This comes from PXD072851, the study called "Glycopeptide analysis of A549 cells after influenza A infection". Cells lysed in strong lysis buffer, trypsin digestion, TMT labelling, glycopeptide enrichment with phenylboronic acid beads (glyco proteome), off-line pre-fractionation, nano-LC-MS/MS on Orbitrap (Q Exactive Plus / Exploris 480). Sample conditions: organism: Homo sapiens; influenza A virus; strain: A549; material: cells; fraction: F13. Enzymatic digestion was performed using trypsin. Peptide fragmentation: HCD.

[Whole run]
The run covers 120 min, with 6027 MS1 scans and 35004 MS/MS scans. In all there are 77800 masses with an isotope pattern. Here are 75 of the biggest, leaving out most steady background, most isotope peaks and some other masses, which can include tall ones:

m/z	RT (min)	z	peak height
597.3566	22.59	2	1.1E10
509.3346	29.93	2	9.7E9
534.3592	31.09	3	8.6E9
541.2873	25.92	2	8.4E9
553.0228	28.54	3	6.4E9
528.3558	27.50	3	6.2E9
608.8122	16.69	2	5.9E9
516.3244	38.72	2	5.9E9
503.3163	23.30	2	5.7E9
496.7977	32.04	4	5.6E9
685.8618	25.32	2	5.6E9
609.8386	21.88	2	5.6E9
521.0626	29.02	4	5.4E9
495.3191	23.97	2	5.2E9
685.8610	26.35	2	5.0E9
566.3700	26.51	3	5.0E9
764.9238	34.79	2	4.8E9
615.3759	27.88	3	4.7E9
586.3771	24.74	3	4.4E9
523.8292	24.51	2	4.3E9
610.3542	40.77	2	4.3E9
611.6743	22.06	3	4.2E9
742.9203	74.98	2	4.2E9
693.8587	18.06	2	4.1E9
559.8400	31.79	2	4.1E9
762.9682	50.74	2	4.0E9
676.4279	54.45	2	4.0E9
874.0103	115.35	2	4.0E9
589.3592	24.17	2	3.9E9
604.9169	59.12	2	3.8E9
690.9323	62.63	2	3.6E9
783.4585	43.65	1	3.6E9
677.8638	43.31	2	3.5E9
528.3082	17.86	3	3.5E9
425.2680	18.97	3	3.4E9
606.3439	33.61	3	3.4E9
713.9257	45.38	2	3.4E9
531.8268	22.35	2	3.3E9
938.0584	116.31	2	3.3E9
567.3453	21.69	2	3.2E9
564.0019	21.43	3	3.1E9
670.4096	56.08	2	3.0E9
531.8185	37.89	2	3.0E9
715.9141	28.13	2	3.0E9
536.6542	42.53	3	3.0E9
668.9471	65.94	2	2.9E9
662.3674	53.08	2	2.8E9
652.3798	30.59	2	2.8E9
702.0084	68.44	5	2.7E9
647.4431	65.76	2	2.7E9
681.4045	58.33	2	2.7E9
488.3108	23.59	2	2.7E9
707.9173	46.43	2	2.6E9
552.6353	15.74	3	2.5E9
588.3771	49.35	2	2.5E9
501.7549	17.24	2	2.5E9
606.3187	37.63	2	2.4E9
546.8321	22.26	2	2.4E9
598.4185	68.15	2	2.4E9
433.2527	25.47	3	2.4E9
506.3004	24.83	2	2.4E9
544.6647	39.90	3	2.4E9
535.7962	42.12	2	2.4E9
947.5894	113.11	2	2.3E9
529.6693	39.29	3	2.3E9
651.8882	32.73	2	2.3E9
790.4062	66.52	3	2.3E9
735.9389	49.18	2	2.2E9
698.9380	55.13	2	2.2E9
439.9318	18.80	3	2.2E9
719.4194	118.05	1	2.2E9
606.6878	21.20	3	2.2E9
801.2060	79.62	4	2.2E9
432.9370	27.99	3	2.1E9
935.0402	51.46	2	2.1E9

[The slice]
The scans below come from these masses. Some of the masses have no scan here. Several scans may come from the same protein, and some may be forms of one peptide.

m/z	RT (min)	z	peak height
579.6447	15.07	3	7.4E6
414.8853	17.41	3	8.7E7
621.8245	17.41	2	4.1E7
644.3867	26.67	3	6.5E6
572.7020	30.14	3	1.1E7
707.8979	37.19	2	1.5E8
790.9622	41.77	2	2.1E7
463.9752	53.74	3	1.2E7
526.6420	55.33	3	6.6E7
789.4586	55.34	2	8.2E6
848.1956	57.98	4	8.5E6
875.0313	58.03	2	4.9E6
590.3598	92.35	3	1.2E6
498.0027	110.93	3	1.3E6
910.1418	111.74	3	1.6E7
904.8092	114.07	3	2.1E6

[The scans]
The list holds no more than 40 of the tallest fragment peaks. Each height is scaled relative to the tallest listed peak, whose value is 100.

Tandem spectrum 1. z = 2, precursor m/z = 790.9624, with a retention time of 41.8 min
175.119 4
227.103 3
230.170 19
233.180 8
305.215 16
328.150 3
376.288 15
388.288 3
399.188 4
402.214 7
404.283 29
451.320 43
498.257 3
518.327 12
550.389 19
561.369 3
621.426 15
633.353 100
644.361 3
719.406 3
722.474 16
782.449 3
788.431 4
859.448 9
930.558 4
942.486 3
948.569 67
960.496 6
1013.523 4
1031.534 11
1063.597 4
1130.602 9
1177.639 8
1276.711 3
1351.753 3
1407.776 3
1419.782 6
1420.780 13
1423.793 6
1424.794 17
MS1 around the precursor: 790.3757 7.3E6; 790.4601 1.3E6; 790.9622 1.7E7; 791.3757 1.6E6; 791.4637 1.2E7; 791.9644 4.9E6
Assigned peaks: y1 +K(+304.21) = 451.320; y2 +V = 550.389; y3 +A = 621.426; y4 +T = 722.474; y6 +PE = 948.569; y7 +D = 1063.597; y8 +N = 1177.639; b1 +(+304.21)-V = 404.283; b2 +N = 518.327; b3 +D = 633.353; b5 +PE = 859.448; b6 +T = 960.496; b7 +A = 1031.534; b8 +V = 1130.602; y6-H2O = 930.558; b6-H2O = 942.486; b7-H2O = 1013.523; a1 = 376.288; parent-NH3²⁺ = 782.449; internal PE = 227.103; internal PET = 328.150; internal PETA = 399.188; internal PETAV = 498.257; cleaved tag = 305.215
Proposed sequence: (+304.21)-VNDPETAVK(+304.21)
Probability correct: 99%
Other candidates: none in contention
Source protein: Acyl-CoA dehydrogenase family member 10 (ACAD10, Q6JQN1)

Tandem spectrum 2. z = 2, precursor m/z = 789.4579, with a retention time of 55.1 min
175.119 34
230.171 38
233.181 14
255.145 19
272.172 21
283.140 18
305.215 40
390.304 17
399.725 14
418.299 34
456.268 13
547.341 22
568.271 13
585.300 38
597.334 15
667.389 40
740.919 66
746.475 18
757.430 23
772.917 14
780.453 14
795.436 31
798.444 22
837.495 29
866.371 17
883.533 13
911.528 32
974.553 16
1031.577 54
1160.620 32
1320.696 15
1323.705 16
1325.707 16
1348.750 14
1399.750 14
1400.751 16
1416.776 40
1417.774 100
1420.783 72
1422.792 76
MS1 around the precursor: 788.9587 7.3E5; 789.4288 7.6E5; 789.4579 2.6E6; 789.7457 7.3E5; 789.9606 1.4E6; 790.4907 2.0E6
Assigned peaks: y1 +R = 175.119; y2 +P = 272.172; y6 = 667.389; y8 +GL = 837.495; y9 +H = 974.553; y10 +G = 1031.577; y11 +E = 1160.620; b1 +(+304.21)-L = 418.299; b2 +E = 547.341; b5 +GHG = 798.444; b6 +L = 911.528; b6²⁺ = 456.268; b9²⁺ +PAN = 597.334; y2-NH3 = 255.145; a1 = 390.304; a6 = 883.533; parent-H2O²⁺ = 780.453; internal PAN = 283.140; cleaved tag = 305.215
Proposed sequence: (+304.21)-LEGHGLPANLPR
Probability correct: 99%
Other candidates: none in contention
Source protein: EH domain-containing protein 2 (EHD2, Q9NZN4)

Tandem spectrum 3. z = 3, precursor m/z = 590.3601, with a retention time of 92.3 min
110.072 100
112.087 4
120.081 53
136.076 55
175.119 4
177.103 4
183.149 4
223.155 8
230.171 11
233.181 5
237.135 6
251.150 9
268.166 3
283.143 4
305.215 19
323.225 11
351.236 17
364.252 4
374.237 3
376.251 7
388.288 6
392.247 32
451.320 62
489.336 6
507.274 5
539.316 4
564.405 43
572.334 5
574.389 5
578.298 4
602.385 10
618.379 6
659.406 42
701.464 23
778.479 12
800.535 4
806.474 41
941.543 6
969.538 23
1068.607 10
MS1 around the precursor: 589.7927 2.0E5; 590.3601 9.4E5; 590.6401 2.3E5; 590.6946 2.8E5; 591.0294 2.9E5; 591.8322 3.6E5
Assigned peaks: y1 +K(+304.21) = 451.320; y2 +L = 564.405; y3 +H = 701.464; y3²⁺ = 351.236; y4 +V = 800.535; b1 +(+304.21)-S = 392.247; b3 +PL = 602.385; b4 +G = 659.406; b5 +F = 806.474; b6 +Y = 969.538; b7 +V = 1068.607; a1 = 364.252; a3 = 574.389; a5 = 778.479; a6 = 941.543; internal HL-CO = 223.155; internal VH = 237.135; internal HL = 251.150; internal PLG = 268.166; internal PLGFY = 578.298; imm. H = 110.072; imm. F = 120.081; imm. Y = 136.076; cleaved tag = 305.215
Proposed sequence: (+304.21)-SPLGFYVHLK(+304.21)
Probability correct: 99%
Other candidates: none in contention
Source protein: RNA-binding protein 12B (RBM12B, Q8IXT5)

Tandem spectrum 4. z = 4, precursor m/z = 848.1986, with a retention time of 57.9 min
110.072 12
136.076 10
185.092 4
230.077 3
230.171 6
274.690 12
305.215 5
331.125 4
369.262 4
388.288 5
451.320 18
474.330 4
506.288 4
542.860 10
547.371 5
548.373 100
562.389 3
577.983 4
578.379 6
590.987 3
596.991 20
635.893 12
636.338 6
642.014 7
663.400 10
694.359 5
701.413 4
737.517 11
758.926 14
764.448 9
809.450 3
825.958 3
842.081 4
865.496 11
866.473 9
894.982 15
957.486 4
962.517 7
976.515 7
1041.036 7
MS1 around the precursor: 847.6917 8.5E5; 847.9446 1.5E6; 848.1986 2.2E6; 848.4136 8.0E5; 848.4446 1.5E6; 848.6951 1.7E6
Assigned peaks: y1 +K(+304.21) = 451.320; y2 +P = 548.373; y2²⁺ = 274.690; y3 +D = 663.400; y4 +T = 764.448; y5 +T = 865.496; b1 +(+304.21)-K(+304.21) = 737.517; b1²⁺ = 369.262; b3²⁺ +PL = 474.330; b4²⁺ +H = 542.860; b5²⁺ +A = 578.379; b6²⁺ +D = 635.893; b7²⁺ +M = 701.413; b8²⁺ +D = 758.926; b8³⁺ = 506.288; b9²⁺ +T = 809.450; b10²⁺ +N = 866.473; b10³⁺ = 577.983; b11²⁺ +G = 894.982; b11³⁺ = 596.991; b12²⁺ +Y = 976.515; b13²⁺ +E = 1041.036; b13³⁺ = 694.359; internal DN = 230.077; internal DTN = 331.125; imm. H = 110.072; imm. Y = 136.076; cleaved tag = 305.215
Proposed sequence: (+304.21)-K(+304.21)PLHADMDTNGYETDNLTTDPK(+304.21) via the M+1 peak
Probability correct: 98%
Other candidates: none in contention
Source protein: Mesoderm induction early response protein 1 (MIER1, Q8N108)

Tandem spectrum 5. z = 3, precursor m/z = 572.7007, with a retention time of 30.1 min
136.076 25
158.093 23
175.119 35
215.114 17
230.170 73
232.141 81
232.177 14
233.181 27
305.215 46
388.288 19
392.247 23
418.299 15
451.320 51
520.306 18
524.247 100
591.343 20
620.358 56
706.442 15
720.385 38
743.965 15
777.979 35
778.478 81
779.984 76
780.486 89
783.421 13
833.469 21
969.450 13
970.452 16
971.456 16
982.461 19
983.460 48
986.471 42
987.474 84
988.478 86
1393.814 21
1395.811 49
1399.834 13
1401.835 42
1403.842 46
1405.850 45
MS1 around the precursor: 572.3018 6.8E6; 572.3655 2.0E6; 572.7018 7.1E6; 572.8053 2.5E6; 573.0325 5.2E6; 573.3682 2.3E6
Assigned peaks: y1 +K(+304.21) = 451.320; b1 +(+304.21)-S = 392.247; b2 +Q = 520.306; b3 +A = 591.343; b4 +E = 720.385; b5 +L = 833.469; cleaved tag = 305.215
Proposed sequence: (+304.21)-SQAELK(+304.21)K(+304.21)
Probability correct: 90%
Other candidates: none in contention
Source protein: BAR/IMD domain-containing adapter protein 2-like 1 (BAIAP2L1, Q9UHR4)

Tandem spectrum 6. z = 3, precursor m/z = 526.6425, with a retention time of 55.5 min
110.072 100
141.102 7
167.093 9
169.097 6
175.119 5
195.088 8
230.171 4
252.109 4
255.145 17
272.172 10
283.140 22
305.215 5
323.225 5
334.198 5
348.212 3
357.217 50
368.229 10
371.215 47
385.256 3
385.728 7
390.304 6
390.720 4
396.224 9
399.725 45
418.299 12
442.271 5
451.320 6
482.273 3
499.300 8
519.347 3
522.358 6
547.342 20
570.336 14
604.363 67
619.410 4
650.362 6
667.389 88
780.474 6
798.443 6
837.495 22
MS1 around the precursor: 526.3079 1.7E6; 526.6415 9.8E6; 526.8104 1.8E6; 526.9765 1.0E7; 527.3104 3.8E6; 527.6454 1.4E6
The same neutral mass as scan 2, in a different charge state and at about the same time. Shared peaks include that scan's b1, b2, b5, y1, y2, y6 and y8.
Assigned peaks: y1 +R = 175.119; y2 +P = 272.172; y3 +L = 385.256; y4 +N = 499.300; y5 +A = 570.336; y6 +P = 667.389; y6²⁺ = 334.198; y7 +L = 780.474; y8 +G = 837.495; b1 +(+304.21)-L = 418.299; b2 +E = 547.342; b3 +G = 604.363; b4²⁺ +H = 371.215; b5 +G = 798.443; b5²⁺ = 399.725; y2-NH3 = 255.145; y3-NH3 = 368.229; y4-NH3 = 482.273; y6-NH3 = 650.362; b5-H2O²⁺ = 390.720; a1 = 390.304; a2 = 519.347; internal PA-CO = 141.102; internal GH-CO = 167.093; internal PA = 169.097; internal GH = 195.088; internal GHG = 252.109; internal PAN = 283.140; internal LPAN = 396.224; imm. H = 110.072; cleaved tag = 305.215
Proposed sequence: (+304.21)-LEGHGLPANLPR
Probability correct: 99%
Other candidates: none in contention
Source protein: EH domain-containing protein 2 (EHD2, Q9NZN4)

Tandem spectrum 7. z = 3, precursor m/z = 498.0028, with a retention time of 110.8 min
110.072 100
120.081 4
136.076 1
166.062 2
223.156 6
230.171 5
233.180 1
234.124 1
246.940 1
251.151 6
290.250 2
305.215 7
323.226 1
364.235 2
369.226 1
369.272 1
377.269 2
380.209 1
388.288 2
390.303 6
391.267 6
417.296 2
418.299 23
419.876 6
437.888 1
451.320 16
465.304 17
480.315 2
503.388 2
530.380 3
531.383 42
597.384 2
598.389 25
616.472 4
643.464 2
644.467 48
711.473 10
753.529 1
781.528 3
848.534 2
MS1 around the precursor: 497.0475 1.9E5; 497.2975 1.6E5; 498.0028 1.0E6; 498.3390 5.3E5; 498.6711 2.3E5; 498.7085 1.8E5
Assigned peaks: y1 +K(+304.21) = 451.320; y2 +F = 598.389; y3 +L = 711.473; y4 +H = 848.534; b1 +(+304.21)-I = 418.299; b2 +L = 531.383; b3 +L = 644.467; b4 +H = 781.528; b4²⁺ = 391.267; a1 = 390.303; a2 = 503.388; a3 = 616.472; a4 = 753.529; internal LH-CO = 223.156; internal LH = 251.151; internal LLH = 364.235; imm. H = 110.072; imm. F = 120.081; cleaved tag = 305.215
Proposed sequence: (+304.21)-ILLHLFK(+304.21)
Probability correct: 99%
Other candidates: none in contention
Source protein: Mediator of RNA polymerase II transcription subunit 12 (MED12, Q93074)

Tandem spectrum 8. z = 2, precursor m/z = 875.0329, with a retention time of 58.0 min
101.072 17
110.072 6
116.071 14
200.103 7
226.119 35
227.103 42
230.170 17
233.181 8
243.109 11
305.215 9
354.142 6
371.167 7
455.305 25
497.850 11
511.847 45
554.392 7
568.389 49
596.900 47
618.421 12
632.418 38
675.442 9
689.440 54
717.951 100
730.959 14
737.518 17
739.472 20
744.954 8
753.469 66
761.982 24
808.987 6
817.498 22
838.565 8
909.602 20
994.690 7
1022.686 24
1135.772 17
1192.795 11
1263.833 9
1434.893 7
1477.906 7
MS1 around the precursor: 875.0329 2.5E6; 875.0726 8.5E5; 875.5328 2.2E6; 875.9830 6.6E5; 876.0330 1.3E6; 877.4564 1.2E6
Assigned peaks: y1 +P = 116.071; b1 +(+304.21)-K(+304.21) = 737.518; b2 +T = 838.565; b3 +A = 909.602; b4 +L = 1022.686; b5 +L = 1135.772; b6 +G = 1192.795; b6²⁺ = 596.900; b7 +A = 1263.833; b7²⁺ = 632.418; b8²⁺ +N = 689.440; b9 +G = 1434.893; b9²⁺ = 717.951; b10²⁺ +A = 753.469; b11²⁺ +Q = 817.498; y2-H2O = 226.119; y2-NH3 = 227.103; b10-NH3²⁺ = 744.954; b11-NH3²⁺ = 808.987; a4 = 994.690; internal AQ = 200.103; internal GAN = 243.109; internal NGAQ = 371.167; imm. Q = 101.072; cleaved tag = 305.215
Proposed sequence: (+304.21)-K(+304.21)TALLGANGAQP
Probability correct: 99%
Other candidates: none in contention
Source protein: Receptor for retinol uptake STRA6 (STRA6, Q9BX79)

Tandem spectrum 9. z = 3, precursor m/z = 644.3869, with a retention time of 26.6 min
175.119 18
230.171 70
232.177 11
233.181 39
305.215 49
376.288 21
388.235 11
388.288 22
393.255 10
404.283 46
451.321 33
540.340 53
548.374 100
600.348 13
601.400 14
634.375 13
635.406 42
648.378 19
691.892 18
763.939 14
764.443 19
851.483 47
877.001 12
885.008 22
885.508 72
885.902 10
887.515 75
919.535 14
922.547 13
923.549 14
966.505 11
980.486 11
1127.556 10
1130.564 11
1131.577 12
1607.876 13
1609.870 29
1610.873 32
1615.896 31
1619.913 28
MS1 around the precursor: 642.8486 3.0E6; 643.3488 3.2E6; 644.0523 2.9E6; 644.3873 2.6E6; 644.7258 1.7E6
Assigned peaks: y1 +K(+304.21) = 451.321; y2 +P = 548.374; y3 +S = 635.406; y4 +E = 764.443; y5 +S = 851.483; y6 +D = 966.505; y8²⁺ +K(+304.21)Q = 763.939; b1 +(+304.21)-V = 404.283; b4²⁺ +K(+304.21)QD = 540.340; b6²⁺ +SE = 648.378; b7²⁺ +S = 691.892; a1 = 376.288; cleaved tag = 305.215
Proposed sequence: (+304.21)-VK(+304.21)QDSESPK(+304.21) via the M+1 peak
Probability correct: 99%
Other candidates: none in contention
Source protein: Zinc finger protein 800 (ZNF800, Q2TB10)

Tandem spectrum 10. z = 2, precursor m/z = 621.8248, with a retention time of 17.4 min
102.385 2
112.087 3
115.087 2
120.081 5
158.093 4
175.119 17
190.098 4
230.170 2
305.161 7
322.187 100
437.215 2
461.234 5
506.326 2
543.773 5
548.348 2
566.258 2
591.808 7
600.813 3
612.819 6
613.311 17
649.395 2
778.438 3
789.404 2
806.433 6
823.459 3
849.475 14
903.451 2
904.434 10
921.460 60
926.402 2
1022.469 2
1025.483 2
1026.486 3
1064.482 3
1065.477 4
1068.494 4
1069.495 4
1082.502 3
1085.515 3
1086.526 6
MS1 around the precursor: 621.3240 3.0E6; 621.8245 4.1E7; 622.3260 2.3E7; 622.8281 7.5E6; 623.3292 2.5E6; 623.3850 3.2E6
Assigned peaks: y1 +R = 175.119; y2 +F = 322.187; y3 +D = 437.215; y4 +E = 566.258; b2 +(+304.21)-SR = 548.348; b4 +EE = 806.433; b5 +D = 921.460; b5²⁺ = 461.234; y1-NH3 = 158.093; y2-NH3 = 305.161; b4-NH3 = 789.404; b5-H2O = 903.451; b5-NH3 = 904.434; a3 = 649.395; a4 = 778.438; parent-H2O²⁺ = 612.819; parent-NH3²⁺ = 613.311; imm. R-NH3 = 112.087; imm. F = 120.081
Proposed sequence: (+304.21)-SREEDFR
Probability correct: 99%
Other candidates: none in contention
Source protein: RNA-binding protein 12B (RBM12B, Q8IXT5)

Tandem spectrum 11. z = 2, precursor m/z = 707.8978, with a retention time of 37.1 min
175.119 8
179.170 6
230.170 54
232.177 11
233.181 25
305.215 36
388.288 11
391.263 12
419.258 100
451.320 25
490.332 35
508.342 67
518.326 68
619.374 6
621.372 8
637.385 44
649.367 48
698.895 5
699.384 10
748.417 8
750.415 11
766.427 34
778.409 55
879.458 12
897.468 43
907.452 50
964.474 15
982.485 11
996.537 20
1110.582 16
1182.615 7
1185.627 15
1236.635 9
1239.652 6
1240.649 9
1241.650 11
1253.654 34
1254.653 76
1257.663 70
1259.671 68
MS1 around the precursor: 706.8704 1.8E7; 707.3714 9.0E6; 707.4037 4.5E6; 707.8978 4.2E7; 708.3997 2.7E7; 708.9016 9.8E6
Assigned peaks: y1 +K(+304.21) = 451.320; y2 +G = 508.342; y3 +E = 637.385; y4 +E = 766.427; y5 +M = 897.468; y6 +V = 996.537; b1 +(+304.21)-N = 419.258; b2 +V = 518.326; b3 +M = 649.367; b4 +E = 778.409; b5 +E = 907.452; b6 +G = 964.474; y3-H2O = 619.374; y4-H2O = 748.417; y5-H2O = 879.458; a1 = 391.263; a2 = 490.332; a3 = 621.372; a4 = 750.415; parent-H2O²⁺ = 698.895; parent-NH3²⁺ = 699.384; cleaved tag = 305.215
Proposed sequence: (+304.21)-NVMEEGK(+304.21)
Probability correct: 99%
Other candidates: none in contention
Source protein: Coatomer subunit beta' (COPB2, P35606)

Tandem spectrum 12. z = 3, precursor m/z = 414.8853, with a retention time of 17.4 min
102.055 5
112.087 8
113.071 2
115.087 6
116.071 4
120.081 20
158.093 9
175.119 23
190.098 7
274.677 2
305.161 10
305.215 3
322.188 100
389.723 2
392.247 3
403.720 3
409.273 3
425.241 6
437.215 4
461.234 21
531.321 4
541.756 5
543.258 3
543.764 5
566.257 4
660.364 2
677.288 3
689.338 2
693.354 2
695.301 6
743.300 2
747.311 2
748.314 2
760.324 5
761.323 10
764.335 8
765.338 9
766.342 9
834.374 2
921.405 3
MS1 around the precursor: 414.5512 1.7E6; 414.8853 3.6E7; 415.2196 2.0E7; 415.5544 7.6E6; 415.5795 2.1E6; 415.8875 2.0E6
The same neutral mass as scan 10, in a different charge state and at about the same time. The peaks in common include scan 10's b5²⁺, y1, y2, y3 and y4.
Assigned peaks: y1 +R = 175.119; y2 +F = 322.188; y3 +D = 437.215; y4 +E = 566.257; y5 +E = 695.301; b1 +(+304.21)-S = 392.247; b2²⁺ +R = 274.677; b4²⁺ +EE = 403.720; b5²⁺ +D = 461.234; y1-NH3 = 158.093; y2-NH3 = 305.161; y5-H2O = 677.288; y6-NH3 = 834.374; b2-NH3 = 531.321; b3-NH3 = 660.364; imm. E = 102.055; imm. R-NH3 = 112.087; imm. F = 120.081; cleaved tag = 305.215
Proposed sequence: (+304.21)-SREEDFR
Probability correct: 99%
Other candidates: none in contention
Source protein: RNA-binding protein 12B (RBM12B, Q8IXT5)

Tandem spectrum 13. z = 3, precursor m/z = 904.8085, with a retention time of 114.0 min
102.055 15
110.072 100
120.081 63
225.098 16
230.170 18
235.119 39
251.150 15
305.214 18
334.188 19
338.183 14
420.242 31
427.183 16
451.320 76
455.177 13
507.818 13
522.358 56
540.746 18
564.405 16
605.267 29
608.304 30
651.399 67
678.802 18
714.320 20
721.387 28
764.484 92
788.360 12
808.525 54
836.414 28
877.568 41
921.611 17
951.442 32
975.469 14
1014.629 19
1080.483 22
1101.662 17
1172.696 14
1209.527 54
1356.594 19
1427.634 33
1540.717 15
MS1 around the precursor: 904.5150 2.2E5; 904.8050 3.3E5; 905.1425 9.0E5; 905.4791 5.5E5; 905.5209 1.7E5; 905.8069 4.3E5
Assigned peaks: y1 +K(+304.21) = 451.320; y2 +A = 522.358; y3 +E = 651.399; y4 +I = 764.484; y5 +L = 877.568; y6 +H = 1014.629; y6²⁺ = 507.818; y7 +S = 1101.662; y8 +A = 1172.696; b1 +(+304.21)-D = 420.242; b3 +GM = 608.304; b4 +L = 721.387; b5 +D = 836.414; b6 +D = 951.442; b7 +E = 1080.483; b8 +E = 1209.527; b9 +F = 1356.594; b10 +A = 1427.634; b11 +L = 1540.717; internal SH = 225.098; internal HL = 251.150; internal SHL = 338.183; imm. E = 102.055; imm. H = 110.072; imm. F = 120.081; cleaved tag = 305.214
Proposed sequence: (+304.21)-DGMLDDEEFALASHLIEAK(+304.21)
Probability correct: 99%
Other candidates: none in contention
Source protein: EH domain-containing protein 2 (EHD2, Q9NZN4)

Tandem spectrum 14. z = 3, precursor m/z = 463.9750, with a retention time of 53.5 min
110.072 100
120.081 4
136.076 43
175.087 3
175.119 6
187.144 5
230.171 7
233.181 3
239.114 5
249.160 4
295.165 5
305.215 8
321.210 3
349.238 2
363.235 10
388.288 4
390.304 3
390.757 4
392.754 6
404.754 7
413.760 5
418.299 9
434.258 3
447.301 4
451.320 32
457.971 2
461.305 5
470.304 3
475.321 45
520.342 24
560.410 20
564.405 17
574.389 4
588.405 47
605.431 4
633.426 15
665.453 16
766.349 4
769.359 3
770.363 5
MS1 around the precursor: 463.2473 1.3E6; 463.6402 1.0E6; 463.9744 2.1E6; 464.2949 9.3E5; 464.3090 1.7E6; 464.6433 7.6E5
Assigned peaks: y1 +K(+304.21) = 451.320; y2 +I = 564.405; y3 +T = 665.453; b1 +(+304.21)-L = 418.299; b2 +G = 475.321; b3 +I = 588.405; b4²⁺ +H = 363.235; b5²⁺ +T = 413.760; b6²⁺ +I = 470.304; y4-H2O²⁺ = 392.754; b5-H2O²⁺ = 404.754; a1 = 390.304; a3 = 560.410; parent-H2O³⁺ = 457.971; internal HT = 239.114; imm. H = 110.072; cleaved tag = 305.215
Proposed sequence: (+304.21)-LGIHTIK(+304.21)
Probability correct: 99%
Other candidates: none in contention
Source protein: Acyl-CoA dehydrogenase family member 10 (ACAD10, Q6JQN1)

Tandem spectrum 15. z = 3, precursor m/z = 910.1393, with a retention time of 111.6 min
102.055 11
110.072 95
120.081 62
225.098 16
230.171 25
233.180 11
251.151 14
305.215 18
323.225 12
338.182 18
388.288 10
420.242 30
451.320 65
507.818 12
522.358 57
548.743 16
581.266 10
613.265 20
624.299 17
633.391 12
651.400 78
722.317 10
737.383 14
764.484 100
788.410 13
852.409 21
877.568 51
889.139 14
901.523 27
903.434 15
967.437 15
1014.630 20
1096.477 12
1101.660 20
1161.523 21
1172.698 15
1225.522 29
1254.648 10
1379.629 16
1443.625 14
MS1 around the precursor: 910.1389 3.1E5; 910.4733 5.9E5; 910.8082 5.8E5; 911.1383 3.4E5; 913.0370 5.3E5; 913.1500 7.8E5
Against scan 13, this peptide measures about 15.99 Da heavier. The peaks in common include scan 13's y2, y3, y4, y5, y6, y6²⁺, y7 and y8. Shifted by that mass: scan 13's b3 to 624.299, b4 to 737.383, b5 to 852.409, b6 to 967.437, b7 to 1096.477.
Assigned peaks: y1 +K(+304.21) = 451.320; y2 +A = 522.358; y3 +E = 651.400; y4 +I = 764.484; y5 +L = 877.568; y6 +H = 1014.630; y6²⁺ = 507.818; y7 +S = 1101.660; y8 +A = 1172.698; b1 +(+304.21)-D = 420.242; b3 +GM(+15.99) = 624.299; b4 +L = 737.383; b5 +D = 852.409; b6 +D = 967.437; b7 +E = 1096.477; b8 +E = 1225.522; b10 +FA = 1443.625; y3-H2O = 633.391; b5-CH4SO = 788.410; b6-CH4SO = 903.434; b8-CH4SO = 1161.523; b10-CH4SO = 1379.629; internal SH = 225.098; internal HL = 251.151; internal SHL = 338.182; imm. E = 102.055; imm. H = 110.072; imm. F = 120.081; cleaved tag = 305.215
Proposed sequence: (+304.21)-DGM(+15.99)LDDEEFALASHLIEAK(+304.21)
Probability correct: 99%
Other candidates: none in contention
Source protein: EH domain-containing protein 2 (EHD2, Q9NZN4)

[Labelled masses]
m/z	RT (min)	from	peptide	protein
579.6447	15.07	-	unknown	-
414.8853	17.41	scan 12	(+304.21)-SREEDFR	RBM12B
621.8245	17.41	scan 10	(+304.21)-SREEDFR	RBM12B
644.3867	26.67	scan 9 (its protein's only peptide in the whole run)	(+304.21)-VK(+304.21)QDSESPK(+304.21) via the M+1 peak	ZNF800 (rests on one peptide)
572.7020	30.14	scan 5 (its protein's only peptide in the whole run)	(+304.21)-SQAELK(+304.21)K(+304.21)	BAIAP2L1 (rests on one peptide)
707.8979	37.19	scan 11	(+304.21)-NVMEEGK(+304.21)	COPB2
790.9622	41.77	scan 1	(+304.21)-VNDPETAVK(+304.21)	ACAD10
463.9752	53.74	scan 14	(+304.21)-LGIHTIK(+304.21)	ACAD10
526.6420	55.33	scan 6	(+304.21)-LEGHGLPANLPR	EHD2
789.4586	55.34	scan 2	(+304.21)-LEGHGLPANLPR	EHD2
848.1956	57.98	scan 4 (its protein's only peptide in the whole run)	(+304.21)-K(+304.21)PLHADMDTNGYETDNLTTDPK(+304.21) via the M+1 peak	MIER1 (rests on one peptide)
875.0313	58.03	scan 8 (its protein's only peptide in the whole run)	(+304.21)-K(+304.21)TALLGANGAQP	STRA6 (rests on one peptide)
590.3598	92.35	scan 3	(+304.21)-SPLGFYVHLK(+304.21)	RBM12B
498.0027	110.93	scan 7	(+304.21)-ILLHLFK(+304.21)	MED12
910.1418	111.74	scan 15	(+304.21)-DGM(+15.99)LDDEEFALASHLIEAK(+304.21)	EHD2
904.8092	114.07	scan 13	(+304.21)-DGMLDDEEFALASHLIEAK(+304.21)	EHD2

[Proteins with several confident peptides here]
- Scans 1 and 14: 2 peptides of Acyl-CoA dehydrogenase family member 10 (ACAD10, Q6JQN1). These scans cover residues 224-239 of its 1059 residues.
- Scans 2, 6, 13 and 15: 2 peptides of EH domain-containing protein 2 (EHD2, Q9NZN4). These scans cover residues 498-528 of its 543 residues.
- Scans 3, 10 and 12: 2 peptides of RNA-binding protein 12B (RBM12B, Q8IXT5). These scans cover residues 280-289 and 798-804 of its 1001 residues.